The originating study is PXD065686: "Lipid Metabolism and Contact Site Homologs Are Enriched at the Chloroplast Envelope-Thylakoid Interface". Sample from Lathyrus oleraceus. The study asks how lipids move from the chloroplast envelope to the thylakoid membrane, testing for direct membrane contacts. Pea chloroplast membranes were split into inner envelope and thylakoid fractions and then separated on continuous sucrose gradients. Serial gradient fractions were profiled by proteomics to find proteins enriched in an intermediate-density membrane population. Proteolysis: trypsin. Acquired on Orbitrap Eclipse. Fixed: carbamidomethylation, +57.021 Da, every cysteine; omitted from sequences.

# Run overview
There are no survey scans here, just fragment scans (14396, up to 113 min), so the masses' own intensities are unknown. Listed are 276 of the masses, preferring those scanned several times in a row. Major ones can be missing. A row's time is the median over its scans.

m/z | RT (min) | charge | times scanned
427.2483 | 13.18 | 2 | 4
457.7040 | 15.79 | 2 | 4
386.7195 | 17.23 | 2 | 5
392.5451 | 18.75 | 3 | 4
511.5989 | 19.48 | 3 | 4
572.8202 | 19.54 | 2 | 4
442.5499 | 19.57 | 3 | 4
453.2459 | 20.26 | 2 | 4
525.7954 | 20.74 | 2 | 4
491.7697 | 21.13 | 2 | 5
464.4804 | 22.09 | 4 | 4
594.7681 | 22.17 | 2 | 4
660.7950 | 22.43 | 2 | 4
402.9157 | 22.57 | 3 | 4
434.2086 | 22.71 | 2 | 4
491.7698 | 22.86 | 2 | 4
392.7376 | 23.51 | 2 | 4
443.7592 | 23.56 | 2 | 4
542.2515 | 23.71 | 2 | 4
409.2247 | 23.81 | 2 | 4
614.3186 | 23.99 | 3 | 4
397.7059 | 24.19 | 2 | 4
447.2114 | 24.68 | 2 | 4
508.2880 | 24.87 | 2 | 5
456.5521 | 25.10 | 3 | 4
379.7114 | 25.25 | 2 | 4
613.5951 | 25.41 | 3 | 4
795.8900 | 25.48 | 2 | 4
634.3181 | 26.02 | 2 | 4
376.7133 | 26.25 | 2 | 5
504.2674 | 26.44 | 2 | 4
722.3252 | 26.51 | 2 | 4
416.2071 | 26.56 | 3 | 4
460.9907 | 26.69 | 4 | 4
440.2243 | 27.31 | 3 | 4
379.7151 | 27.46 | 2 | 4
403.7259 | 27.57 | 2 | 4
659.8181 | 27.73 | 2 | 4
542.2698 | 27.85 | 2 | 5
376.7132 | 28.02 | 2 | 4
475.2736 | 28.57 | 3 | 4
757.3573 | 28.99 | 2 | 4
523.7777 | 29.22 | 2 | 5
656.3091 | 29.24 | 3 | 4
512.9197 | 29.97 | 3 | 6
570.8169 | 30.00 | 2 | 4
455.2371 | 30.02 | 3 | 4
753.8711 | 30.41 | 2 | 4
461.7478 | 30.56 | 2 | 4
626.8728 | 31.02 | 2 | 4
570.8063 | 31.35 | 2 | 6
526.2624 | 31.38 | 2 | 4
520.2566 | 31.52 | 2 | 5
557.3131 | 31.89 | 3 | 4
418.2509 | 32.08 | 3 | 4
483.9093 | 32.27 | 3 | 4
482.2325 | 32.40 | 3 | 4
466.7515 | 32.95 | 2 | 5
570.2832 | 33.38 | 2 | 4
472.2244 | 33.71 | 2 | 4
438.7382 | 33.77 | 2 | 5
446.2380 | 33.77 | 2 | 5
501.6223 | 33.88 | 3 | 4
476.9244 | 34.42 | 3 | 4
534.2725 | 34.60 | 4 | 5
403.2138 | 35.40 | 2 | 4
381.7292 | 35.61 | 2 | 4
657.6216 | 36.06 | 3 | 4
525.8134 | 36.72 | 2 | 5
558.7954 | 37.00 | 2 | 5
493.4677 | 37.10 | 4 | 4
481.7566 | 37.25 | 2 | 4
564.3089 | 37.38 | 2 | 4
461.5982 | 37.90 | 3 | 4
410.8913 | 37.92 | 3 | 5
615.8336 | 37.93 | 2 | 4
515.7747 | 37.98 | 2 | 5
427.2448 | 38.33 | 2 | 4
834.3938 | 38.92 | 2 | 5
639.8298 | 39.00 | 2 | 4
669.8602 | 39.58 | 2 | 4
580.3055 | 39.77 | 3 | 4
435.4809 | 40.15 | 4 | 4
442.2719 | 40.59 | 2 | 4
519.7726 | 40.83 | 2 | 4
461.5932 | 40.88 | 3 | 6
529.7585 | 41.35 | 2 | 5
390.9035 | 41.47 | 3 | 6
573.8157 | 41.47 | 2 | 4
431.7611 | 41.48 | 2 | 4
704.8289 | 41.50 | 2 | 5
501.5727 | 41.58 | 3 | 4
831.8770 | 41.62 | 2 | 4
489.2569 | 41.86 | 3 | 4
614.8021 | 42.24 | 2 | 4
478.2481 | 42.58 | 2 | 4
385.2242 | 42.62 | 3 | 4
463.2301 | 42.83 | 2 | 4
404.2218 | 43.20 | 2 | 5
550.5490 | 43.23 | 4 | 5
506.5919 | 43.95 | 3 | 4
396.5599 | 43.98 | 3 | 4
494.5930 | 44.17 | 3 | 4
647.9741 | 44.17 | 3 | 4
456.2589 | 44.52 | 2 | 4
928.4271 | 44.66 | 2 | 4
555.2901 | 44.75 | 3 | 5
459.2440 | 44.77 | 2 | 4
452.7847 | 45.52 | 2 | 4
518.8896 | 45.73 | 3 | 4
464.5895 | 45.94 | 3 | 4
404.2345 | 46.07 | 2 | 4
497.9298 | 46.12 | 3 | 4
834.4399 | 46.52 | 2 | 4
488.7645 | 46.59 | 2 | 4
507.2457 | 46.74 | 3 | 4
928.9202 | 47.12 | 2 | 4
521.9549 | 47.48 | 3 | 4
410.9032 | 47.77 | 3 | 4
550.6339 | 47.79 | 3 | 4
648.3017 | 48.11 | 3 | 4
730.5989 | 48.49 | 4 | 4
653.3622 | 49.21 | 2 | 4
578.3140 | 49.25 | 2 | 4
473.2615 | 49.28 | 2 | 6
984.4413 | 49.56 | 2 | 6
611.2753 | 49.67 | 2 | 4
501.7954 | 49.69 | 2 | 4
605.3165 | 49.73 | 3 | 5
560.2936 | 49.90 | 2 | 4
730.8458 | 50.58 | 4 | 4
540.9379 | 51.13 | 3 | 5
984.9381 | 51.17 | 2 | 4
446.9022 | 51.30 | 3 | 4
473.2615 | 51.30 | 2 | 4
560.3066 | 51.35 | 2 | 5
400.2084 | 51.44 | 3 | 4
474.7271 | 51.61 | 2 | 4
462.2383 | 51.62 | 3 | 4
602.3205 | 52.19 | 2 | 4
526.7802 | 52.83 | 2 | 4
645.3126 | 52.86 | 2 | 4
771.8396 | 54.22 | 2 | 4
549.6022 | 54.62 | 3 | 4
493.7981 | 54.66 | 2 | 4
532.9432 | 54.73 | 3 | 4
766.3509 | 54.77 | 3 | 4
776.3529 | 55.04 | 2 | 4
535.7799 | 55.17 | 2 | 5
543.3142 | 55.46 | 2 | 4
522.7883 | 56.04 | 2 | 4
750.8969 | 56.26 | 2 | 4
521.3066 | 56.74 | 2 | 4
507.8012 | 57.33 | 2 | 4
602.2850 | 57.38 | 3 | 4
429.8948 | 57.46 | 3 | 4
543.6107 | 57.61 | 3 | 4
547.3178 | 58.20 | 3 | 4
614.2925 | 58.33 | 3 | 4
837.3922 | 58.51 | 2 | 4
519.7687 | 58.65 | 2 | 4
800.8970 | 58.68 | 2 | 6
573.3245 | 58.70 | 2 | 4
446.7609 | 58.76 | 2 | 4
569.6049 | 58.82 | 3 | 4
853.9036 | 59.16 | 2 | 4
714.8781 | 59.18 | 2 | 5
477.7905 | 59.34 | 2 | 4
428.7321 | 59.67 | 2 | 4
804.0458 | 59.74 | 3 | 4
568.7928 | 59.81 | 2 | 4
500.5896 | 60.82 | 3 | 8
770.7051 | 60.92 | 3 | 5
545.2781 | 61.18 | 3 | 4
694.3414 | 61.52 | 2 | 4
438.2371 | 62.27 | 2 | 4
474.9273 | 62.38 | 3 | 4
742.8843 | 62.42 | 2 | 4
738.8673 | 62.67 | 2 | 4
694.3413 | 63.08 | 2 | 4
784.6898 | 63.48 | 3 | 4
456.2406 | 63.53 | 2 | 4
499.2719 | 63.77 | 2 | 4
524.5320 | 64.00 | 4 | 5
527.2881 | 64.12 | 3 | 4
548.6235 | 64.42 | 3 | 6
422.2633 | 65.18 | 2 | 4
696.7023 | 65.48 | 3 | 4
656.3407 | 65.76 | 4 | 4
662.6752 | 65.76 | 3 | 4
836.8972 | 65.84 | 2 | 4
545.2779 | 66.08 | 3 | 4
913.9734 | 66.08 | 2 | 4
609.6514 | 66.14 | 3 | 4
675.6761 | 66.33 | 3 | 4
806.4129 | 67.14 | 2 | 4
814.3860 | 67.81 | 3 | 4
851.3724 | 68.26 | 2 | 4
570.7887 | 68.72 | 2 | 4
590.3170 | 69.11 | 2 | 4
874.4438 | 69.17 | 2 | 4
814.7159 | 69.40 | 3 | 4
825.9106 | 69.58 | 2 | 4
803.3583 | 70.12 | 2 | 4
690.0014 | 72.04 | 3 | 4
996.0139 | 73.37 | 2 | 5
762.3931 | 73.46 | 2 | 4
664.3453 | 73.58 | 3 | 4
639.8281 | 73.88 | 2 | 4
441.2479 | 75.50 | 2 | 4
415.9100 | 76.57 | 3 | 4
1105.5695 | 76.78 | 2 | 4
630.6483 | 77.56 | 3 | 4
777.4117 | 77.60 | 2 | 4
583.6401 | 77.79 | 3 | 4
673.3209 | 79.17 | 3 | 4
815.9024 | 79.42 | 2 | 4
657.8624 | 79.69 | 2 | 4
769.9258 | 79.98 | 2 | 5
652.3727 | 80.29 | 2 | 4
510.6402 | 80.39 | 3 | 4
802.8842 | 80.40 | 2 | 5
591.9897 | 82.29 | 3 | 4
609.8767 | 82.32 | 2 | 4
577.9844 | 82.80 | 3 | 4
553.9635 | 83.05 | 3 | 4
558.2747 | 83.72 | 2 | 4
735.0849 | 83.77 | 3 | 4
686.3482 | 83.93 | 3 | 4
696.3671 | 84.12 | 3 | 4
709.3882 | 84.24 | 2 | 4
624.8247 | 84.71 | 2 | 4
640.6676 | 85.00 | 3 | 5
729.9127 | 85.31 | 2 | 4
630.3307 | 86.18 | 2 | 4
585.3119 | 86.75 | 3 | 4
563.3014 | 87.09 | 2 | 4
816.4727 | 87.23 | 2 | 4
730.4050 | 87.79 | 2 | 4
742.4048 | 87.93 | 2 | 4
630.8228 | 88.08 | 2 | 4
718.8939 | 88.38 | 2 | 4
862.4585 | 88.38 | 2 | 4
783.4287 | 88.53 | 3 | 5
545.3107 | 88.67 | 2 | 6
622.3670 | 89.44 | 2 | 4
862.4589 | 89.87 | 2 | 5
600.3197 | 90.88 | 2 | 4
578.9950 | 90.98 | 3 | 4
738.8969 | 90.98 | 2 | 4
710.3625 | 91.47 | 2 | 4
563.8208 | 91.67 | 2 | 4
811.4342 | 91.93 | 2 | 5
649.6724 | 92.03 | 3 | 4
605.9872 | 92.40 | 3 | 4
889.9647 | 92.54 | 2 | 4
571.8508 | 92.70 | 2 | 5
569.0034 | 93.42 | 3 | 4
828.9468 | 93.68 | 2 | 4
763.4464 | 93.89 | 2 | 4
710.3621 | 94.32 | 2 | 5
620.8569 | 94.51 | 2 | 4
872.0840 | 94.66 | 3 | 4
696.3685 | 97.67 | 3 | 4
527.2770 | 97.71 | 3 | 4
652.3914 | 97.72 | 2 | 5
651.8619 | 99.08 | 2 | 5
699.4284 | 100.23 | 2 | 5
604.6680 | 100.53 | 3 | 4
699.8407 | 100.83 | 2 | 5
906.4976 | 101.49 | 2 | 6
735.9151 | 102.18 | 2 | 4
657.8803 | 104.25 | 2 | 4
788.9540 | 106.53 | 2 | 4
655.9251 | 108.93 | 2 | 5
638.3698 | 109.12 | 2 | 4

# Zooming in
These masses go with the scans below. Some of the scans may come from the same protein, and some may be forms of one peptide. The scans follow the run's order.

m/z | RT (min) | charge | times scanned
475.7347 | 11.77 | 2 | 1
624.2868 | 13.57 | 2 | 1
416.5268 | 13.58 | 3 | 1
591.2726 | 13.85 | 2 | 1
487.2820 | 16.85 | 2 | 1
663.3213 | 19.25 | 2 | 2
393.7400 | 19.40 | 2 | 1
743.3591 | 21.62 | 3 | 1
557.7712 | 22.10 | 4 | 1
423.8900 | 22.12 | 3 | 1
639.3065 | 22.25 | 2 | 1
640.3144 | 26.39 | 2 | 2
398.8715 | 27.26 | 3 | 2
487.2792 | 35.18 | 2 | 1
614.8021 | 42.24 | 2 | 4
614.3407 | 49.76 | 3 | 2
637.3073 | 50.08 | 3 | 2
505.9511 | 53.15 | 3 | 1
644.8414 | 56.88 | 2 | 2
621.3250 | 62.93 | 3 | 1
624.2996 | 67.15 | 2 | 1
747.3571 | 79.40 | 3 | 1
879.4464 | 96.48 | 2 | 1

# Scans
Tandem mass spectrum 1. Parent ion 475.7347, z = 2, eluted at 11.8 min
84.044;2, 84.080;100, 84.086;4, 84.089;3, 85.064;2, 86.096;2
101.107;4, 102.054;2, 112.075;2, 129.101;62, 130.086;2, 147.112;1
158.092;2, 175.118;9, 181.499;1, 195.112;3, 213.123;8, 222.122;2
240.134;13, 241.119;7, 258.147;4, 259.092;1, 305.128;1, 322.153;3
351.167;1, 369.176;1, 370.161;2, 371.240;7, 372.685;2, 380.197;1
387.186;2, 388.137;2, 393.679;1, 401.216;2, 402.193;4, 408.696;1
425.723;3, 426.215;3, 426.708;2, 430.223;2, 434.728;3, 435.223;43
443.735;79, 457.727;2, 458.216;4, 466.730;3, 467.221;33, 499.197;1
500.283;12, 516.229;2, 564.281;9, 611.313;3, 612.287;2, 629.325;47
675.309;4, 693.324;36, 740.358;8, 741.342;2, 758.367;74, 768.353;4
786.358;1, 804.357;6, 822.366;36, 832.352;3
Proposed peptide: KEEELM[Oxidation]R, probability 99%
Protein: Uncharacterized protein (KIW84_064008, A0A9D4WBJ9)
Assignments: 84.080 (immonium K-17) | 443.735 (precursor-64^2) | 758.367 (y6-64) | 629.325 (y5-64) | 822.366 (y6) | 693.324 (y5) | 467.221 (precursor-17^2) | 240.134 (b2-18) | 500.283 (y4-64) | 564.281 (y4) | 175.118 (y1) | 371.240 (y3-64) | 241.119 (b2-17) | 804.357 (y6-18) | 258.147 (b2) | 101.107 (a1) | 675.309 (y5-18) | 466.730 (precursor-18^2) | 322.153 (y2) | 387.186 (b3) | 158.092 (y1-17) | 84.044 (immonium E-18) | 86.096 (immonium L/I) | 370.161 (b3-17) | 612.287 (b5-17) | 388.137 (internal EEE) | 102.054 (immonium E) | 516.229 (b4) | 369.176 (b3-18) | 499.197 (b4-17) | 305.128 (y2-17)

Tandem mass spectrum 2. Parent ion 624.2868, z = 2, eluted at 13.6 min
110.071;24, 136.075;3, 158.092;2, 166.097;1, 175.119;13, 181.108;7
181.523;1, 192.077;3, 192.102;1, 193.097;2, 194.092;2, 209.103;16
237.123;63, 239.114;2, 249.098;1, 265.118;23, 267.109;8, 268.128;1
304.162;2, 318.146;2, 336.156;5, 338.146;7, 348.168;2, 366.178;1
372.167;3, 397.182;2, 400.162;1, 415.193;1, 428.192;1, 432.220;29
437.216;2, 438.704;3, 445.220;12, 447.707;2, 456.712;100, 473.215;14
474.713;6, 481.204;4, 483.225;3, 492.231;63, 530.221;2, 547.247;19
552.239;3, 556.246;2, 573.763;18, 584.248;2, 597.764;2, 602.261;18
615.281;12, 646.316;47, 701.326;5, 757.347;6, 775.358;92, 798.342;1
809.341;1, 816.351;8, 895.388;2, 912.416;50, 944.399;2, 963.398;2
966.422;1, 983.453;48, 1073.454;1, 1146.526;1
Proposed peptide: TYAHEVDQER, probability 99%
Protein: Protein TIC 100 (KIW84_057159, A0A9D4X3G5)
Assignments: 456.712 (y7^2) | 775.358 (y6) | 237.123 (a2) | 492.231 (y8^2) | 912.416 (y7) | 983.453 (y8) | 646.316 (y5) | 432.220 (y3) | 110.071 (immonium H) | 265.118 (b2) | 547.247 (y4) | 573.763 (y9^2) | 602.261 (b5) | 209.103 (internal AH) | 473.215 (b4) | 175.119 (y1) | 445.220 (a4) | 615.281 (precursor-18^2) | 816.351 (b7) | 267.109 (internal HE) | 338.146 (internal AHE) | 181.108 (internal AH-28) | 757.347 (y6-18) | 336.156 (b3) | 701.326 (b6) | 481.204 (internal HEVD) | 136.075 (immonium Y) | 483.225 (y8-18^2) | 372.167 (internal YAH) | 530.221 (y4-17) | 447.707 (y7-18^2) | 895.388 (y7-17) | 304.162 (y2) | 584.248 (b5-18) | 348.168 (internal HEV-18) | 318.146 (b3-18) | 239.114 (internal HE-28) | 437.216 (internal AHEV) | 158.092 (y1-17) | 249.098 (internal HE-18) | 415.193 (y3-17) | 1073.454 (b9) | 798.342 (b7-18) | 966.422 (y8-17) | 366.178 (internal HEV) | 1146.526 (y9)

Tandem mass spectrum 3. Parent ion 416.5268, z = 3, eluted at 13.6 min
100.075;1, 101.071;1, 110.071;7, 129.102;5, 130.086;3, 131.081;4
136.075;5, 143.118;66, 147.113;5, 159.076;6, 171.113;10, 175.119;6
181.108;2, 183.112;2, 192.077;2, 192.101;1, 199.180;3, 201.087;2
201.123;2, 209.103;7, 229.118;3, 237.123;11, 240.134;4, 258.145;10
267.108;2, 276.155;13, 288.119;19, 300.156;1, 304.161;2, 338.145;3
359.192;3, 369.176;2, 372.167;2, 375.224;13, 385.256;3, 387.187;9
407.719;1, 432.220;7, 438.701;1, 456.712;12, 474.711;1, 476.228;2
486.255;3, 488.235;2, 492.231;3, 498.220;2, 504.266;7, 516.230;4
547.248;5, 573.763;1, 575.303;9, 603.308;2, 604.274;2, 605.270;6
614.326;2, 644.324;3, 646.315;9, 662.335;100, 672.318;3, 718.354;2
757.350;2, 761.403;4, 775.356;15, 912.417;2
Same neutral mass as scan 2, at another charge and at about the same time. The peaks in common include scan 2's y3, y4, y5, y6, y7, y7^2, y8^2 and y9^2.
Proposed peptide: TYAHEVDQER, probability 99%
Protein: Protein TIC 100 (KIW84_057159, A0A9D4X3G5)
Assignments: 775.356 (y6) | 456.712 (y7^2) | 237.123 (a2) | 646.315 (y5) | 110.071 (immonium H) | 432.220 (y3) | 175.119 (y1) | 136.075 (immonium Y) | 547.248 (y4) | 492.231 (y8^2) | 757.350 (y6-18) | 912.417 (y7) | 304.161 (y2) | 573.763 (y9^2) | 101.071 (immonium Q)

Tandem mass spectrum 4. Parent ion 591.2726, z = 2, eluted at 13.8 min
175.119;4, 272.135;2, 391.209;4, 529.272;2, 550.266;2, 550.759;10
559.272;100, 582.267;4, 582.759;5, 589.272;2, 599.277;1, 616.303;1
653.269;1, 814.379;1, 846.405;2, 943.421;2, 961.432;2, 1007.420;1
Proposed peptide: RDFM[Oxidation]SPQER, probability 99%
Protein: Protein TIC 100 (KIW84_057159, A0A9D4X3G5)
Assignments: 559.272 (precursor-64^2) | 582.759 (precursor-17^2) | 391.209 (a3) | 175.119 (y1) | 582.267 (precursor-18^2) | 943.421 (b8-64) | 846.405 (y7-64) | 589.272 (b5-64) | 272.135 (b2) | 529.272 (y4) | 961.432 (y8-64) | 653.269 (b5) | 1007.420 (b8) | 814.379 (b7-64) | 599.277 (y5-17) | 616.303 (y5)

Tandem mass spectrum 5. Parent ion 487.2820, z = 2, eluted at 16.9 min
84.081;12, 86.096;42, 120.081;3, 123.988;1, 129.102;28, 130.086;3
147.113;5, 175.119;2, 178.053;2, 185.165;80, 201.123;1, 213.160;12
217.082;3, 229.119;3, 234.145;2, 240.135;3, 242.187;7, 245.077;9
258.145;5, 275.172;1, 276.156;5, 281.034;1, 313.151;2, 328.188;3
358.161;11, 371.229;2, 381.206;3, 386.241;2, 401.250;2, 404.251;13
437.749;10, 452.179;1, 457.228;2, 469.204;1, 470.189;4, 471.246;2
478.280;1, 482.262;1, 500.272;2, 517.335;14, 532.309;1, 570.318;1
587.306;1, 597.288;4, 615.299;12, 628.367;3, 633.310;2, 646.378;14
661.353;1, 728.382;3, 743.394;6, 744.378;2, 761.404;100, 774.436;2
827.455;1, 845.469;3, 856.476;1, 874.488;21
Proposed peptide: VIDELKEK, probability 99%
Protein: Uncharacterized protein (KIW84_064008, A0A9D4WBJ9)
Assignments: 761.404 (y6) | 185.165 (a2) | 86.096 (immonium L/I) | 129.102 (y1-18) | 874.488 (y7) | 517.335 (y4) | 646.378 (y5) | 404.251 (y3) | 213.160 (b2) | 84.081 (immonium K-17) | 358.161 (internal IDE) | 437.749 (y7^2) | 245.077 (internal DE) | 242.187 (internal LK) | 743.394 (y6-18) | 276.156 (y2) | 258.145 (y2-18) | 147.113 (y1) | 628.367 (y5-18) | 130.086 (y1-17) | 328.188 (b3) | 229.119 (internal ID) | 381.206 (y6^2) | 217.082 (internal DE-28) | 386.241 (y3-18) | 744.378 (y6-17) | 371.229 (internal ELK) | 457.228 (b4) | 471.246 (internal IDEL) | 500.272 (internal ELKE) | 478.280 (precursor-18^2) | 201.123 (internal ID-28) | 856.476 (y7-18) | 827.455 (b7) | 570.318 (b5)
Apparently also in the isolation window: KALEGALSGK (2+, m/z 487.29): 532.309 (y6) | 661.353 (y7) | 774.436 (y8) | 845.469 (y9)

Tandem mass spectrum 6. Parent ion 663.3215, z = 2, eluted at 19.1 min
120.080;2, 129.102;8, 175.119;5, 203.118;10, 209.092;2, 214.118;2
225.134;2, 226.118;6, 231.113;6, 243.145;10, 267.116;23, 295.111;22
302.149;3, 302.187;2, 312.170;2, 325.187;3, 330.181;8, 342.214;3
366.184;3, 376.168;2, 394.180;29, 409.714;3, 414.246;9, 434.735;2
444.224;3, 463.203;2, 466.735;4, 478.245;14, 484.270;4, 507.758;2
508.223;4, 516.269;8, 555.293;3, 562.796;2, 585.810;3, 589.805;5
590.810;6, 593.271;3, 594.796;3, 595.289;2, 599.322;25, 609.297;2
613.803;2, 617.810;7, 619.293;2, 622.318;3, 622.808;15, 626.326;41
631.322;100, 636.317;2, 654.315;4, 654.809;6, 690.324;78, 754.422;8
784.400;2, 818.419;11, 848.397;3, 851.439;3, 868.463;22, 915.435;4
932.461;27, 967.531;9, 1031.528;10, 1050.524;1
Proposed peptide: M[Oxidation]FVNKPDGM[Oxidation]VR, probability 99%
Protein: Protein TIC 100 (KIW84_057159, A0A9D4X3G5)
Assignments: 631.322 (precursor-64^2) | 690.324 (y6) | 626.326 (y6-64) | 394.180 (b3) | 932.461 (y8) | 267.116 (a2) | 868.463 (y8-64) | 295.111 (b2) | 478.245 (y4) | 818.419 (y7) | 243.145 (internal NK) | 1031.528 (y9) | 967.531 (y9-64) | 414.246 (y4-64) | 516.269 (y9^2) | 330.181 (b3-64) | 754.422 (y7-64) | 654.809 (precursor-17^2) | 231.113 (b2-64) | 589.805 (y10^2) | 175.119 (y1) | 508.223 (b4) | 654.315 (precursor-18^2) | 466.735 (y8^2) | 915.435 (y8-17) | 484.270 (y9-64^2) | 848.397 (b7) | 444.224 (b4-64) | 409.714 (y7^2) | 342.214 (internal VNK) | 593.271 (y5) | 366.184 (a3) | 619.293 (b5-17) | 120.080 (immonium F) | 214.118 (internal VN) | 636.317 (b5) | 784.400 (b7-64) | 507.758 (y9-17^2) | 376.168 (b3-18) | 434.735 (y8-64^2)

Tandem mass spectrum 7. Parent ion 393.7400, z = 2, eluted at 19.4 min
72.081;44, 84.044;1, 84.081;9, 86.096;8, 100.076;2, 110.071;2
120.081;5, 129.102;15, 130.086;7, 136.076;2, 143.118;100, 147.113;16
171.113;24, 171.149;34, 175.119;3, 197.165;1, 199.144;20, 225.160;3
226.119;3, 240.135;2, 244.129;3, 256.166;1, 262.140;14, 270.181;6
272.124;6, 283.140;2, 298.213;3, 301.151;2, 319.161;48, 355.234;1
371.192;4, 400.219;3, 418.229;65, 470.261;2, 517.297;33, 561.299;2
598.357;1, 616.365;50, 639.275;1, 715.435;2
Proposed peptide: AVVVVGDK, probability 99%
Protein: Small ribosomal subunit protein uS5c (KIW84_072995, A0A9D4ZVY5)
Assignments: 143.118 (a2) | 418.229 (y4) | 616.365 (y6) | 319.161 (y3) | 72.081 (immonium V) | 171.149 (internal VV-28) | 517.297 (y5) | 171.113 (b2) | 199.144 (internal VV) | 147.113 (y1) | 129.102 (y1-18) | 262.140 (y2) | 84.081 (immonium K-17) | 130.086 (y1-17) | 270.181 (b3) | 272.124 (internal VGD) | 371.192 (internal VVGD) | 298.213 (internal VVV) | 244.129 (y2-18) | 400.219 (y4-18) | 301.151 (y3-18) | 715.435 (y7) | 256.166 (internal VVG) | 355.234 (internal VVVG) | 598.357 (y6-18)

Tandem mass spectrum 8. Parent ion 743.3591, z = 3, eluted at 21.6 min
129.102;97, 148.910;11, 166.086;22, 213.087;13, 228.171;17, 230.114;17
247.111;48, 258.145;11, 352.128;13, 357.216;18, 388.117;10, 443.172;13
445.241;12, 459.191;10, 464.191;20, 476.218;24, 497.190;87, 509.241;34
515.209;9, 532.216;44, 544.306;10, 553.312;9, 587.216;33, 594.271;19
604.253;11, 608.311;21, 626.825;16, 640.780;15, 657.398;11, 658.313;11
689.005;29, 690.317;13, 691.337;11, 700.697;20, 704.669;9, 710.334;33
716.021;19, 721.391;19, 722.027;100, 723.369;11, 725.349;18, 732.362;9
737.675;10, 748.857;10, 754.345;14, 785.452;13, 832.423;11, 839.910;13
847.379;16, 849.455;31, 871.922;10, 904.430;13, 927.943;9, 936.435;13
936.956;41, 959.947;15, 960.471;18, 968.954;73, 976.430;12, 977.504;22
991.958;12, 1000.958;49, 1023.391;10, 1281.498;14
Proposed peptide: VKEEM[Dioxidation]VDEMKQQLVSM[Oxidation]QK, probability 60% or VKEEMVDEM[Dioxidation]KQQLVSM[Oxidation]QK, probability 25%
These differ only in where the modification sits.
Protein: Uncharacterized protein (KIW84_064008, A0A9D4WBJ9)
Assignments, taking the likeliest candidate: 722.027 (precursor-64^3) | 129.102 (y1-18) | 968.954 (y16-64^2) | 1000.958 (y16^2) | 509.241 (y4) | 849.455 (y7) | 608.311 (y5) | 721.391 (y6) | 357.216 (b3) | 228.171 (b2) | 754.345 (b12^2) | 690.317 (b11^2) | 839.910 (y14-64^2) | 936.435 (y15^2) | 785.452 (y7-64) | 445.241 (y4-64) | 991.958 (y16-18^2) | 258.145 (y2-17) | 832.423 (y7-17) | 657.398 (y6-64) | 544.306 (y9-18^2) | 871.922 (y14^2) | 553.312 (y9^2)

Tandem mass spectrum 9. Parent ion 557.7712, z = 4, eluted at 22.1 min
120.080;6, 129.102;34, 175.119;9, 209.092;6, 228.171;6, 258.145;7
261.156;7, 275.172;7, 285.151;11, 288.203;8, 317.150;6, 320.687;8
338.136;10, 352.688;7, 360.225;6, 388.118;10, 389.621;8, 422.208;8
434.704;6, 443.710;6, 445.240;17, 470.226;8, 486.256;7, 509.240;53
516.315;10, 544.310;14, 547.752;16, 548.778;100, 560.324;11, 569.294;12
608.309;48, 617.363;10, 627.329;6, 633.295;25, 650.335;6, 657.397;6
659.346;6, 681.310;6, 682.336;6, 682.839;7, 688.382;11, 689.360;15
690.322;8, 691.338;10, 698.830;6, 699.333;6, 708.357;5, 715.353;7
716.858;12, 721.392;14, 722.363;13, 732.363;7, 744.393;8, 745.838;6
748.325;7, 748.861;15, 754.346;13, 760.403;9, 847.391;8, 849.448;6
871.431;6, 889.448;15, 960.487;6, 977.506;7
Proposed peptide: VKEEMVDEM[Dioxidation]KQQLVSM[Oxidation]QK, probability 50% or VKEEM[Dioxidation]VDEMKQQLVSM[Oxidation]QK, probability 35% or other, probability 15%
These differ only in where the modification sits.
Protein: Uncharacterized protein (KIW84_064008, A0A9D4WBJ9)
Assignments, taking the likeliest candidate: 509.240 (y4) | 608.309 (y5) | 129.102 (y1-18) | 445.240 (y4-64) | 544.310 (y5-64) | 721.392 (y6) | 754.346 (b12^2) | 690.322 (b11^2) | 422.208 (y3) | 352.688 (y6-17^2) | 258.145 (y2-17) | 977.506 (y8) | 275.172 (y2) | 486.256 (b4) | 228.171 (b2) | 849.448 (y7) | 681.310 (b11-18^2) | 960.487 (y8-17) | 657.397 (y6-64) | 745.838 (b12-17^2)

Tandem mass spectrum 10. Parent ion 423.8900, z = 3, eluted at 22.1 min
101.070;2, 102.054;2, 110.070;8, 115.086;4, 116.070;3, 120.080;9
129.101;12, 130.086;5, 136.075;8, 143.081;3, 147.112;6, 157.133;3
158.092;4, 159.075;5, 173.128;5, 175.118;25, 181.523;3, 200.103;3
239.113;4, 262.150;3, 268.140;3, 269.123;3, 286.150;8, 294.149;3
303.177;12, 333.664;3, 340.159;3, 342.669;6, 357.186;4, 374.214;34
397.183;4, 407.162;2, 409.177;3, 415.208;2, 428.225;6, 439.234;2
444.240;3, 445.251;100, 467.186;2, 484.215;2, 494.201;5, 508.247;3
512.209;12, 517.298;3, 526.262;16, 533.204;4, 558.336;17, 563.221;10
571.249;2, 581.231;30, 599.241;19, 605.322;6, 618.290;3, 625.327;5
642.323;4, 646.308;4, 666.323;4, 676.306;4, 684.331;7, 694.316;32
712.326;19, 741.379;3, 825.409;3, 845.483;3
Proposed peptide: DATHSSLIAAQR, probability 99%
Protein: Uncharacterized protein (KIW84_064008, A0A9D4WBJ9)
Assignments: 445.251 (y4) | 374.214 (y3) | 694.316 (b7-18) | 581.231 (b6-18) | 175.118 (y1) | 712.326 (b7) | 599.241 (b6) | 558.336 (y5) | 303.177 (y2) | 512.209 (b5) | 110.070 (immonium H) | 286.150 (y2-17) | 684.331 (a7) | 428.225 (y4-17) | 494.201 (b5-18) | 159.075 (a2) | 158.092 (y1-17) | 357.186 (y3-17) | 239.113 (internal TH) | 397.183 (internal ATHS) | 115.086 (internal AA-28) | 845.483 (y8) | 200.103 (internal AQ) | 825.409 (b8) | 143.081 (internal AA) | 484.215 (a5) | 571.249 (a6) | 101.070 (immonium Q)

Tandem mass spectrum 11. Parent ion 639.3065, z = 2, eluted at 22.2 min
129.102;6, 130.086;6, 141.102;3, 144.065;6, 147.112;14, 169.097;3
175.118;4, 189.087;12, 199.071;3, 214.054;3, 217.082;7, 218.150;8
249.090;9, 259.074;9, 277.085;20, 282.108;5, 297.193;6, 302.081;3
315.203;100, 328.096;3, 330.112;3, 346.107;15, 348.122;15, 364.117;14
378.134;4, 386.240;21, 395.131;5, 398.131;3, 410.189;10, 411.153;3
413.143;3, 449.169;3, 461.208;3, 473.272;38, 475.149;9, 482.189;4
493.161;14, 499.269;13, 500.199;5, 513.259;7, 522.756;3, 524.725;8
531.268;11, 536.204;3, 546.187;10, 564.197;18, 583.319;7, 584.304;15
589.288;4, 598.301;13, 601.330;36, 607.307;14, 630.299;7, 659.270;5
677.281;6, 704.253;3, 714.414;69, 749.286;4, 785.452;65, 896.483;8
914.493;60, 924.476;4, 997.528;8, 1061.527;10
Proposed peptide: DTM[Oxidation]EALQSAPAK, probability 99%
Protein: Protein TIC 100 (KIW84_057159, A0A9D4X3G5)
Assignments: 315.203 (y3) | 714.414 (y7) | 785.452 (y8) | 914.493 (y9) | 473.272 (y5) | 601.330 (y6) | 386.240 (y4) | 277.085 (internal M[Oxidation]E) | 564.197 (b5) | 348.122 (internal M[Oxidation]EA) | 346.107 (b3-18) | 584.304 (y6-17) | 364.117 (b3) | 147.112 (y1) | 493.161 (b4) | 607.307 (precursor-64^2) | 499.269 (y10-64^2) | 189.087 (a2) | 531.268 (y10^2) | 546.187 (b5-18) | 1061.527 (y10) | 475.149 (b4-18) | 249.090 (internal TM[Oxidation]) | 259.074 (internal M[Oxidation]E-18) | 997.528 (y10-64) | 896.483 (y9-18) | 218.150 (y2) | 583.319 (y6-18) | 217.082 (b2) | 630.299 (precursor-18^2) | 677.281 (b6) | 129.102 (y1-18) | 297.193 (y3-18) | 130.086 (y1-17) | 500.199 (b5-64) | 659.270 (b6-18) | 378.134 (internal TM[Oxidation]E) | 330.112 (internal M[Oxidation]EA-18) | 449.169 (internal TM[Oxidation]EA) | 169.097 (internal AP) | 141.102 (internal AP-28) | 199.071 (b2-18) | 536.204 (a5) | 522.756 (y10-17^2) | 461.208 (internal M[Oxidation]EAL)

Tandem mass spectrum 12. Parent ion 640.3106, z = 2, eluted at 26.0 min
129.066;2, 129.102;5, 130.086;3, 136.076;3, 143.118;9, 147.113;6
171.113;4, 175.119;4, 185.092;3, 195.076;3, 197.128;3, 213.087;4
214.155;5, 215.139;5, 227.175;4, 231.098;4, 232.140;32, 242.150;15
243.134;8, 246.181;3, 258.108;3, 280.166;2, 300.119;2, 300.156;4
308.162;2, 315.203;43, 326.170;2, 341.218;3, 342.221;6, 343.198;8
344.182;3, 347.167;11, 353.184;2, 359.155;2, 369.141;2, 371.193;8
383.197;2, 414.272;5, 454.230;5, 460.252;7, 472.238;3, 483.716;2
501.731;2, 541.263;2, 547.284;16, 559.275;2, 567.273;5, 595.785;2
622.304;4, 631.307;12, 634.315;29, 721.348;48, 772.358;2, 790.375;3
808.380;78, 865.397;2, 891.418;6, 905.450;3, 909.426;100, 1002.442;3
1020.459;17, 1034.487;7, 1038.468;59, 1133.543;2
Proposed peptide: AGIETSSSSIDGR, probability 99%
Protein: non-specific serine/threonine protein kinase (KIW84_043319, A0A9D4XEW3)
Assignments: 909.426 (y9) | 808.380 (y8) | 1038.468 (y10) | 721.348 (y7) | 232.140 (y2) | 634.315 (y6) | 1020.459 (y10-18) | 547.284 (y5) | 242.150 (b3) | 631.307 (precursor-18^2) | 347.167 (y3) | 143.118 (internal GI-28) | 243.134 (internal IE) | 343.198 (a4) | 371.193 (b4) | 460.252 (y4) | 891.418 (y9-18) | 214.155 (a3) | 215.139 (internal IE-28) | 567.273 (y11-18^2) | 454.230 (b5-18) | 171.113 (internal GI) | 213.087 (internal ET-18) | 231.098 (internal ET) | 300.156 (internal GIE) | 175.119 (y1) | 790.375 (y8-18) | 344.182 (internal IET) | 472.238 (b5) | 595.785 (y12-18^2) | 326.170 (internal IET-18) | 1133.543 (y11-18) | 541.263 (b6-18) | 559.275 (b6) | 353.184 (b4-18) | 129.066 (b2)

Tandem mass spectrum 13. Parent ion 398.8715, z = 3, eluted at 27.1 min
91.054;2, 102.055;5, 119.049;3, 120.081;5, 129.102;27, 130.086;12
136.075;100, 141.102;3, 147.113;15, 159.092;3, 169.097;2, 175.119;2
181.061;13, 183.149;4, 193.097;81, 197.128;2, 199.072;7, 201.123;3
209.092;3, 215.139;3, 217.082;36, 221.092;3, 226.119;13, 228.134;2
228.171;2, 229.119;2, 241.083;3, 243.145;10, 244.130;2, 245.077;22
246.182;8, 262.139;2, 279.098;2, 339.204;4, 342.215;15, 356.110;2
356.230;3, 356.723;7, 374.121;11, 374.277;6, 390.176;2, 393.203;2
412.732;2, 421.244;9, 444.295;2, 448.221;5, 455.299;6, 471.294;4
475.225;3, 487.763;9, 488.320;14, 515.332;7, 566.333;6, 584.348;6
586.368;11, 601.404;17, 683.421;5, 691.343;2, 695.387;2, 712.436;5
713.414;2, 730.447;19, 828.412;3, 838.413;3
Proposed peptide: GYDEELNKVK, probability 99%
Protein: Uncharacterized protein (KIW84_064008, A0A9D4WBJ9)
Assignments: 136.075 (immonium Y) | 193.097 (a2) | 217.082 (internal DE-28) | 129.102 (y1-18) | 245.077 (internal DE) | 730.447 (y6) | 601.404 (y5) | 147.113 (y1) | 342.215 (internal NKV) | 488.320 (y4) | 130.086 (y1-17) | 374.121 (internal DEE) | 243.145 (internal NK) | 487.763 (y8^2) | 421.244 (y7-18^2) | 246.182 (y2) | 356.723 (y6-18^2) | 374.277 (y3) | 455.299 (internal LNKV) | 712.436 (y6-18) | 102.055 (immonium E) | 471.294 (y4-17) | 356.230 (internal LNK) | 221.092 (b2) | 713.414 (y6-17) | 356.110 (internal DEE-18) | 228.171 (y2-18) | 279.098 (internal YD) | 228.134 (internal LN)

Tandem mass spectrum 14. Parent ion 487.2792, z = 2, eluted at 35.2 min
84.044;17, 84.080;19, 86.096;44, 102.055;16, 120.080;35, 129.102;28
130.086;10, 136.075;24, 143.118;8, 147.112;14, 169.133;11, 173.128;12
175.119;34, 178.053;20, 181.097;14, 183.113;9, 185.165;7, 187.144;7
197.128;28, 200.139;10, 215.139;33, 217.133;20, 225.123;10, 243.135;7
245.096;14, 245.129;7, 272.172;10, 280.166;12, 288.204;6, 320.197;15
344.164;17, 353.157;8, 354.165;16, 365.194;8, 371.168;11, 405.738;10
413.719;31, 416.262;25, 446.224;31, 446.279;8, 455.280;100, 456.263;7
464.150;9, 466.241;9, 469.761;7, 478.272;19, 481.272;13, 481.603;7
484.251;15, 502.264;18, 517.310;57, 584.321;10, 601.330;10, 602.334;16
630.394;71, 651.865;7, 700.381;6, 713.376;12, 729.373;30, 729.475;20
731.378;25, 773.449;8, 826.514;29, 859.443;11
Proposed peptide: M[Oxidation]PVLTAVAR, probability 99%
Protein: Glycerol-3-phosphate dehydrogenase [NAD(+)] (KIW84_022009, A0A9D5B4R2)
Assignments: 455.280 (precursor-64^2) | 630.394 (y6) | 517.310 (y5) | 86.096 (immonium L/I) | 175.119 (y1) | 826.514 (y8) | 416.262 (y4) | 478.272 (precursor-18^2) | 344.164 (b3) | 181.097 (b2-64) | 245.096 (b2) | 280.166 (b3-64)

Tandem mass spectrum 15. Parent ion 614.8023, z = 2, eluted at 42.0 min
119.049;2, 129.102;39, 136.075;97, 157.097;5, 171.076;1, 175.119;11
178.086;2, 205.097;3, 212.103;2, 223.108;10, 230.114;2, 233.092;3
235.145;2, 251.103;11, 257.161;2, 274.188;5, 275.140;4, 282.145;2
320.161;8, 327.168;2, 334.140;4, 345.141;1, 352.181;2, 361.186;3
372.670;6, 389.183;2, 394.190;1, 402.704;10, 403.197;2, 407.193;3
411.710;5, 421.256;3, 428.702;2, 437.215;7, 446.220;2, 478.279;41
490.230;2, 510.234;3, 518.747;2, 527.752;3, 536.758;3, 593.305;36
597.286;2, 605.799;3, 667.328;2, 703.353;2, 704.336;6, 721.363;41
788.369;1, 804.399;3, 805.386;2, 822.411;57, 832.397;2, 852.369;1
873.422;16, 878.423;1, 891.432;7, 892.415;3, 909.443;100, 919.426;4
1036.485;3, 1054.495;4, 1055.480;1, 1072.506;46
Proposed peptide: GVYSTQDGFVR, probability 99%
Protein: Protein TIC 100 (KIW84_057159, A0A9D4X3G5)
Assignments: 909.443 (y8) | 136.075 (immonium Y) | 822.411 (y7) | 1072.506 (y9) | 478.279 (y4) | 721.363 (y6) | 129.102 (a2) | 593.305 (y5) | 251.103 (internal YS) | 175.119 (y1) | 402.704 (y7-18^2) | 223.108 (internal YS-28) | 320.161 (b3) | 891.432 (y8-18) | 704.336 (y6-17) | 274.188 (y2) | 157.097 (b2) | 411.710 (y7^2) | 1054.495 (b10) | 536.758 (y9^2) | 605.799 (precursor-18^2) | 892.415 (y8-17) | 233.092 (internal YS-18) | 407.193 (b4) | 527.752 (y9-18^2) | 421.256 (y3) | 361.186 (y6^2) | 205.097 (internal GF) | 804.399 (y7-18) | 230.114 (internal TQ) | 212.103 (internal TQ-18) | 703.353 (y6-18) | 446.220 (y8-18^2) | 389.183 (b4-18) | 352.181 (y6-18^2) | 257.161 (y2-17) | 403.197 (y7-17^2) | 805.386 (y7-17) | 490.230 (b5-18) | 345.141 (internal TQD) | 1055.480 (y9-17)

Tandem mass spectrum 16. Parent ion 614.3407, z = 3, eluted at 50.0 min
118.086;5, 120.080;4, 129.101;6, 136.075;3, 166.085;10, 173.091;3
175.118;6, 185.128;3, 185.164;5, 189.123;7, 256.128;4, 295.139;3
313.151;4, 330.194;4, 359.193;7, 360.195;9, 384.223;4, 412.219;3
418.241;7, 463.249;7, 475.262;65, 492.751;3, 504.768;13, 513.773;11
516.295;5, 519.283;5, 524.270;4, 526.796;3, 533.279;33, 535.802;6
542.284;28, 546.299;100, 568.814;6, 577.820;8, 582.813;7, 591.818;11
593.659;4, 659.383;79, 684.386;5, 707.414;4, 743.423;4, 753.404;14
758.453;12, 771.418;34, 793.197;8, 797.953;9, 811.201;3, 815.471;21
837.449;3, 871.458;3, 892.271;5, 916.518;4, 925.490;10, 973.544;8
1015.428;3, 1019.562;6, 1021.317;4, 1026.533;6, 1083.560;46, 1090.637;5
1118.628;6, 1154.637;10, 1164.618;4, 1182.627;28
Proposed peptide: VM[Oxidation]LRPASPGTGVIAGGSVR, probability 99%
Protein: Small ribosomal subunit protein uS5c (KIW84_072995, A0A9D4ZVY5)
Assignments: 546.299 (y6) | 659.383 (y7) | 475.262 (y5) | 1083.560 (b11) | 771.418 (b7) | 533.279 (b11-18^2) | 542.284 (b11^2) | 1182.627 (b12) | 815.471 (y9) | 753.404 (b7-18) | 504.768 (b10-18^2) | 758.453 (y8) | 513.773 (b10^2) | 591.818 (b12^2) | 925.490 (b9) | 1154.637 (a12) | 797.953 (y17^2) | 360.195 (b3) | 973.544 (y11) | 418.241 (y4) | 582.813 (b12-18^2) | 463.249 (b9^2) | 1026.533 (b10) | 1019.562 (b11-64) | 175.118 (y1) | 535.802 (y12^2) | 1118.628 (b12-64) | 684.386 (b6) | 516.295 (b4) | 707.414 (b7-64) | 1164.618 (b12-18) | 256.128 (internal PAS) | 313.151 (internal ASPG) | 916.518 (y10) | 743.423 (a7) | 330.194 (y7^2) | 412.219 (internal PGTGV) | 526.796 (y12-18^2) | 185.128 (internal IA)

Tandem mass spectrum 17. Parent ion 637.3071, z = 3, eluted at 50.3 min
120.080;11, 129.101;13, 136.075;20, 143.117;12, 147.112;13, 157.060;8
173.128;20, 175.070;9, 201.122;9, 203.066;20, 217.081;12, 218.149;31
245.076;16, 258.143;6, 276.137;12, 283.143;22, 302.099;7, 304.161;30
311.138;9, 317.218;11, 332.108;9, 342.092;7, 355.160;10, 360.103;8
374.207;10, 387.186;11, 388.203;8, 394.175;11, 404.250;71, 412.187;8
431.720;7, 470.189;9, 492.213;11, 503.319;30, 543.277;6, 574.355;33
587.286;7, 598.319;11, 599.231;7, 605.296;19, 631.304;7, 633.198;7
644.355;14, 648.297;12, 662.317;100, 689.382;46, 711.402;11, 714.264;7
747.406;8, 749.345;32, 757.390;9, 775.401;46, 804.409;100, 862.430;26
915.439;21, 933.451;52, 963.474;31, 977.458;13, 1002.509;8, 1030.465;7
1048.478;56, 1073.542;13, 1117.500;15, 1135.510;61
Proposed peptide: M[Oxidation]KSELGLSDEDDAVSVAK, probability 99%
Protein: Protein TIC 100 (KIW84_057159, A0A9D4X3G5)
Assignments: 804.409 (y8) | 662.317 (b6) | 404.250 (y4) | 1135.510 (y11) | 1048.478 (y10) | 933.451 (y9) | 775.401 (b7) | 689.382 (y7) | 574.355 (y6) | 218.149 (y2) | 503.319 (y5) | 862.430 (b8) | 915.439 (y9-18) | 203.066 (internal SD) | 605.296 (b5) | 245.076 (internal DE) | 1117.500 (y11-18) | 147.112 (y1) | 977.458 (b9) | 129.101 (y1-18) | 217.081 (internal SE) | 276.137 (b2) | 711.402 (b7-64) | 598.319 (b6-64) | 317.218 (y3) | 387.186 (internal SELG) | 492.213 (b4) | 201.122 (y2-17) | 175.070 (internal SD-28) | 757.390 (b7-18) | 332.108 (internal SDE) | 747.406 (a7) | 360.103 (internal DED) | 388.203 (b7^2) | 431.720 (b8^2) | 1030.465 (y10-18) | 342.092 (internal DED-18) | 587.286 (b5-18) | 302.099 (internal DDA) | 631.304 (precursor-18^3) | 258.143 (internal GLS)

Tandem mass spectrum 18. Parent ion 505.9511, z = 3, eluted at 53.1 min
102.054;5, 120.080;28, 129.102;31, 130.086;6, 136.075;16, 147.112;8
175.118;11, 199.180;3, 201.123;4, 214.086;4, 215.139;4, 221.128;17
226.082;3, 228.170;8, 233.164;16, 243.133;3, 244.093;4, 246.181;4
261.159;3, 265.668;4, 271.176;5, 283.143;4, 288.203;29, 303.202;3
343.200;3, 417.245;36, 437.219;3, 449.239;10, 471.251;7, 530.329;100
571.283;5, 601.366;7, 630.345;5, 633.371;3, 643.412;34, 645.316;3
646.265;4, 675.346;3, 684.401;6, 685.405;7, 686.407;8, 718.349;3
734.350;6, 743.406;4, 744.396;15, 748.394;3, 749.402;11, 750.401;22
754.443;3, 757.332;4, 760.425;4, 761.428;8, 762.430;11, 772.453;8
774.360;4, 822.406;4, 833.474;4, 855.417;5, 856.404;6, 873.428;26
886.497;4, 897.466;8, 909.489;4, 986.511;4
Proposed peptide: VKVSSENEIIELR, probability 98%
Protein: Uncharacterized protein (KIW84_064008, A0A9D4WBJ9)
Assignments: 530.329 (y4) | 417.245 (y3) | 643.412 (y5) | 288.203 (y2) | 873.428 (b8) | 175.118 (y1) | 772.453 (y6) | 228.170 (b2) | 856.404 (b8-17) | 102.054 (immonium E) | 271.176 (y2-17) | 630.345 (b6) | 855.417 (b8-18) | 244.093 (internal EN) | 215.139 (internal EI-28) | 986.511 (b9) | 265.668 (y4^2) | 886.497 (y7) | 243.133 (internal EI) | 226.082 (internal EN-18) | 437.219 (b8^2) | 754.443 (y6-18)

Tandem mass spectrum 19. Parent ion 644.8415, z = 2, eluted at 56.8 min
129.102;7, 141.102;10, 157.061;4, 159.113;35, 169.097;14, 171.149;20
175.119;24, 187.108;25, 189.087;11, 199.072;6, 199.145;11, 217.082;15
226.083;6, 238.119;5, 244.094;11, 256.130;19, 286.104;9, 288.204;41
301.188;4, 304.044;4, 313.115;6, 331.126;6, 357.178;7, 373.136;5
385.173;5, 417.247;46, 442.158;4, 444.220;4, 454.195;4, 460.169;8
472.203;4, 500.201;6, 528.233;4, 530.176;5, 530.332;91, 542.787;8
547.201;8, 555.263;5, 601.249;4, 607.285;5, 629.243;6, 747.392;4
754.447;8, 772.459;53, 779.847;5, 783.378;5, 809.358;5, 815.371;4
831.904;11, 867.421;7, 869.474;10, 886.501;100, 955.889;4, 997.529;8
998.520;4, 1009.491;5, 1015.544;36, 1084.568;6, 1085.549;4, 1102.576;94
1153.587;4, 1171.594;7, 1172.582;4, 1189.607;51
Compared with scan 18, this peptide measures about 227.16 Da lighter. Recurring here: that scan's y1, y2, y3, y4, y6 and y7.
Proposed peptide: VSSENEIIELR, probability 99%
Protein: Uncharacterized protein (KIW84_064008, A0A9D4WBJ9)
Assignments: 886.501 (y7) | 1102.576 (y9) | 530.332 (y4) | 772.459 (y6) | 1189.607 (y10) | 417.247 (y3) | 288.204 (y2) | 1015.544 (y8) | 159.113 (a2) | 187.108 (b2) | 175.119 (y1) | 256.130 (b3-18) | 217.082 (internal SE) | 169.097 (b2-18) | 244.094 (internal EN) | 189.087 (internal SE-28) | 869.474 (y7-17) | 542.787 (y9-18^2) | 460.169 (internal SENE) | 997.529 (y8-18) | 754.447 (y6-18) | 1171.594 (y10-18) | 357.178 (internal NEI) | 500.201 (b5-17) | 629.243 (b6-17) | 226.083 (internal EN-18) | 331.126 (internal SEN) | 313.115 (internal SEN-18) | 1084.568 (y9-18) | 199.072 (internal SE-18) | 385.173 (b4-18) | 373.136 (internal ENE) | 998.520 (y8-17) | 1085.549 (y9-17) | 1172.582 (y10-17)

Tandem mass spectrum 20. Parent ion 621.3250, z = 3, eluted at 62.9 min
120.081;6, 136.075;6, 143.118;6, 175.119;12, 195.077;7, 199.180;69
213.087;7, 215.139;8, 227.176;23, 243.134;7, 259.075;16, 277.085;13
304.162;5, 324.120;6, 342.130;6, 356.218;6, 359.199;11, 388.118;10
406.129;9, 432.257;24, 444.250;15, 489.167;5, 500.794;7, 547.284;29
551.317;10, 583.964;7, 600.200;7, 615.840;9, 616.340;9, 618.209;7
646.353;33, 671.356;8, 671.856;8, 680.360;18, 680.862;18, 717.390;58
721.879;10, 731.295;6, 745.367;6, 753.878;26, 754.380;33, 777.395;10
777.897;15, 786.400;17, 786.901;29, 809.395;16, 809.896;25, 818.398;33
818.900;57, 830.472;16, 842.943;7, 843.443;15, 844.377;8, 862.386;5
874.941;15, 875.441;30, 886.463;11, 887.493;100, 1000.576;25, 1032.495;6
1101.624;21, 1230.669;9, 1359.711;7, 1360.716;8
Proposed peptide: ILEM[Oxidation]EETIGLAVDKER, probability 99%
Protein: Uncharacterized protein (KIW84_064008, A0A9D4WBJ9)
Assignments: 887.493 (y8) | 199.180 (a2) | 717.390 (y6) | 818.900 (y14^2 isotope) | 646.353 (y5) | 818.398 (y14^2) | 754.380 (y13^2 isotope) | 875.441 (y15^2 isotope) | 786.901 (y14-64^2 isotope) | 547.284 (y4) | 753.878 (y13^2) | 809.896 (y14-18^2 isotope) | 1000.576 (y9) | 432.257 (y3) | 227.176 (b2) | 1101.624 (y10) | 680.862 (y12^2 isotope) | 680.360 (y12^2) | 786.400 (y14-64^2) | 259.075 (internal EM[Oxidation]-18) | 830.472 (y7) | 809.395 (y14-18^2) | 874.941 (y15^2) | 843.443 (y15-64^2 isotope) | 444.250 (y8^2) | 277.085 (internal EM[Oxidation]) | 175.119 (y1) | 359.199 (y6^2) | 721.879 (y13-64^2) | 388.118 (internal EM[Oxidation]E-18) | 551.317 (y10^2) | 406.129 (internal EM[Oxidation]E) | 616.340 (y11^2 isotope) | 1230.669 (y11) | 615.840 (y11^2) | 671.856 (y12-18^2 isotope) | 215.139 (internal TI) | 1360.716 (y12 isotope) | 844.377 (b7-18) | 671.356 (y12-18^2) | 842.943 (y15-64^2) | 1359.711 (y12) | 500.794 (y9^2) | 243.134 (internal LE) | 356.218 (b3) | 1032.495 (b9) | 745.367 (y13-17^2) | 862.386 (b7) | 304.162 (y2)

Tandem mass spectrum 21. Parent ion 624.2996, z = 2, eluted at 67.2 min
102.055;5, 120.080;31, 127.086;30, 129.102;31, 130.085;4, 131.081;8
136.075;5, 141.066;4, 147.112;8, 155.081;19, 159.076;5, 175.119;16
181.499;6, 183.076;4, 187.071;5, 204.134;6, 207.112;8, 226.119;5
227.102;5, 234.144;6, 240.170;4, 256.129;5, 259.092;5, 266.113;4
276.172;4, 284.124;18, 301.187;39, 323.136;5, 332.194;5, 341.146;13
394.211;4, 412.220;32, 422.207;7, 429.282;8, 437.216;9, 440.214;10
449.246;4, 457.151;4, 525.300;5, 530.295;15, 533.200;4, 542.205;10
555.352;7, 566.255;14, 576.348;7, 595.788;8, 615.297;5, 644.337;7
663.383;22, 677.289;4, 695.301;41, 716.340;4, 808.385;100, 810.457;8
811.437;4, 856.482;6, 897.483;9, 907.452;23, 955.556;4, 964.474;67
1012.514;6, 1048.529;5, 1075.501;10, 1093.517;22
Proposed peptide: GPEGVIEEFDR, probability 99%
Protein: Protein TIC 100 (KIW84_057159, A0A9D4X3G5)
Assignments: 808.385 (y6) | 964.474 (y8) | 695.301 (y5) | 412.220 (a5) | 120.080 (immonium F) | 127.086 (a2) | 907.452 (y7) | 1093.517 (y9) | 155.081 (b2) | 284.124 (b3) | 175.119 (y1) | 566.255 (y4) | 341.146 (b4) | 1075.501 (y9-18) | 440.214 (b5) | 437.216 (y3) | 595.788 (y10^2) | 422.207 (b5-18) | 259.092 (internal EE) | 187.071 (internal EG) | 227.102 (internal PE) | 323.136 (b4-18) | 159.076 (internal EG-28) | 256.129 (a3) | 615.297 (precursor-18^2) | 102.055 (immonium E) | 266.113 (b3-18) | 677.289 (y5-18)

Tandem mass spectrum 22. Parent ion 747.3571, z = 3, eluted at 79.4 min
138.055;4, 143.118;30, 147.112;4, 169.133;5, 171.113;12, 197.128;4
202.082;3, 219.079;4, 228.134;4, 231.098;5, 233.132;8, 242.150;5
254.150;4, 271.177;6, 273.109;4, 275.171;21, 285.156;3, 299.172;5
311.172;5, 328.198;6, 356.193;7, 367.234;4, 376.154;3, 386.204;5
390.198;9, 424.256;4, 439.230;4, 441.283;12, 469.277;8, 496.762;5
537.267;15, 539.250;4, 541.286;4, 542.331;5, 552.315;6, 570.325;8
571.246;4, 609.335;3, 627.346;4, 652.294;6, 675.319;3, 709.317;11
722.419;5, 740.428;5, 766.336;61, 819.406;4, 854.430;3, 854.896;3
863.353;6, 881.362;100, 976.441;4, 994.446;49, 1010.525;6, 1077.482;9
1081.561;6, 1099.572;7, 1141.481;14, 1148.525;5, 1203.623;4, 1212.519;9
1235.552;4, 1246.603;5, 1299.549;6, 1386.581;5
Proposed peptide: GLAGGLTGLNSSAM[Oxidation]IDGGDFDGAK, probability 99%
Protein: Protochlorophyllide reductase, chloroplastic (3PCR, Q01289)
Assignments: 881.362 (y9) | 766.336 (y8) | 994.446 (y10) | 143.118 (a2) | 275.171 (y3) | 537.267 (y5) | 1141.481 (y11) | 441.283 (a6) | 171.113 (b2) | 709.317 (y7) | 1212.519 (y12) | 1077.482 (y11-64) | 390.198 (y4) | 469.277 (b6) | 570.325 (b7) | 1099.572 (b13) | 356.193 (b5) | 1299.549 (y13) | 1081.561 (b13-18) | 1010.525 (b12-18) | 328.198 (a5) | 552.315 (b7-18) | 271.177 (a4) | 863.353 (y9-18) | 652.294 (y6) | 386.204 (internal TGLN) | 1148.525 (y12-64) | 299.172 (b4) | 740.428 (b9) | 242.150 (b3) | 1246.603 (b14) | 542.331 (a7) | 722.419 (b9-18) | 1386.581 (y14) | 539.250 (y11-64^2) | 219.079 (internal AM[Oxidation]) | 571.246 (y11^2) | 1235.552 (y13-64) | 147.112 (y1) | 976.441 (y10-18) | 228.134 (internal LN) | 627.346 (b8) | 376.154 (internal M[Oxidation]ID) | 609.335 (b8-18) | 202.082 (internal NS) | 285.156 (internal GLN)

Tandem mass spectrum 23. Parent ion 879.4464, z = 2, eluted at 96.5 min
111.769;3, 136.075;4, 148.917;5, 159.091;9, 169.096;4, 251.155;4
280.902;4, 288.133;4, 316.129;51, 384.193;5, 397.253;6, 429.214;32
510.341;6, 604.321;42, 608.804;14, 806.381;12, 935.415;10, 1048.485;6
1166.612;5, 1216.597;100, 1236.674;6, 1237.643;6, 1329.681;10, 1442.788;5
Proposed peptide: WEILPAIESN[Deamidated]GPQFR, probability 98%
Protein: Allyl alcohol dehydrogenase-like protein (KIW84_025105, A0A9D4YIK9)
Assignments: 1216.597 (y11) | 316.129 (b2) | 604.321 (y5) | 429.214 (b3) | 608.804 (y11^2) | 806.381 (y7) | 1329.681 (y12) | 935.415 (y8) | 159.091 (immonium W) | 169.096 (internal PA) | 288.133 (a2)

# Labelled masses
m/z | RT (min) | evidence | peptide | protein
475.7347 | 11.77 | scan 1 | KEEELM[Oxidation]R | Uncharacterized protein (A0A9D4WBJ9)
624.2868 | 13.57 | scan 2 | TYAHEVDQER | Protein TIC 100 (A0A9D4X3G5)
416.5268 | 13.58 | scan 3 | TYAHEVDQER | Protein TIC 100 (A0A9D4X3G5)
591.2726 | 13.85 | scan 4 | RDFM[Oxidation]SPQER | Protein TIC 100 (A0A9D4X3G5)
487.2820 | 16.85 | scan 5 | VIDELKEK | Uncharacterized protein (A0A9D4WBJ9)
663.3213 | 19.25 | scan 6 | M[Oxidation]FVNKPDGM[Oxidation]VR | Protein TIC 100 (A0A9D4X3G5)
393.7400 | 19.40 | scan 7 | AVVVVGDK | Small ribosomal subunit protein uS5c (A0A9D4ZVY5)
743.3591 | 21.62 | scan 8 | VKEEM[Dioxidation]VDEMKQQLVSM[Oxidation]QK (site uncertain) | Uncharacterized protein (A0A9D4WBJ9)
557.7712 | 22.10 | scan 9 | VKEEMVDEM[Dioxidation]KQQLVSM[Oxidation]QK (site uncertain) | Uncharacterized protein (A0A9D4WBJ9)
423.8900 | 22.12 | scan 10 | DATHSSLIAAQR | Uncharacterized protein (A0A9D4WBJ9)
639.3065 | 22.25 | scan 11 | DTM[Oxidation]EALQSAPAK | Protein TIC 100 (A0A9D4X3G5)
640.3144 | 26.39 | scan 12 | AGIETSSSSIDGR | non-specific serine/threonine protein kinase (A0A9D4XEW3)
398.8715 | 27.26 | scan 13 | GYDEELNKVK | Uncharacterized protein (A0A9D4WBJ9)
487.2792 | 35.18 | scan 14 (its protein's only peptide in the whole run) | M[Oxidation]PVLTAVAR | Glycerol-3-phosphate dehydrogenase [NAD(+)] (A0A9D5B4R2) (rests on one peptide)
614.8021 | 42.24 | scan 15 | GVYSTQDGFVR | Protein TIC 100 (A0A9D4X3G5)
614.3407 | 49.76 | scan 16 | VM[Oxidation]LRPASPGTGVIAGGSVR | Small ribosomal subunit protein uS5c (A0A9D4ZVY5)
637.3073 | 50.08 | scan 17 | M[Oxidation]KSELGLSDEDDAVSVAK | Protein TIC 100 (A0A9D4X3G5)
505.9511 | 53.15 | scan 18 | VKVSSENEIIELR | Uncharacterized protein (A0A9D4WBJ9)
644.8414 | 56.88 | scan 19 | VSSENEIIELR | Uncharacterized protein (A0A9D4WBJ9)
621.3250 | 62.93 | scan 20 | ILEM[Oxidation]EETIGLAVDKER | Uncharacterized protein (A0A9D4WBJ9)
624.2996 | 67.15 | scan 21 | GPEGVIEEFDR | Protein TIC 100 (A0A9D4X3G5)
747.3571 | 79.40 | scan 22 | GLAGGLTGLNSSAM[Oxidation]IDGGDFDGAK | 3PCR
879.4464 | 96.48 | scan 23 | WEILPAIESN[Deamidated]GPQFR | Allyl alcohol dehydrogenase-like protein (A0A9D4YIK9)

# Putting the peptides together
- Scans 1, 5, 8, 9, 10, 13, 18, 19 and 20: 8 peptides of Uncharacterized protein (KIW84_064008, A0A9D4WBJ9). These scans cover residues 176-183, 224-230, 233-248, 309-321, 421-430, 556-567 and 635-652 of its 686 residues.
- Scans 2, 3, 4, 6, 11, 15, 17 and 21: 7 peptides of Protein TIC 100 (KIW84_057159, A0A9D4X3G5). These scans cover residues 69-80, 176-186, 217-227, 271-279, 381-391, 430-439 and 619-636 of its 829 residues.
- Scans 7 and 16: 2 peptides of Small ribosomal subunit protein uS5c (KIW84_072995, A0A9D4ZVY5). These scans cover residues 182-189 and 242-260 of its 314 residues.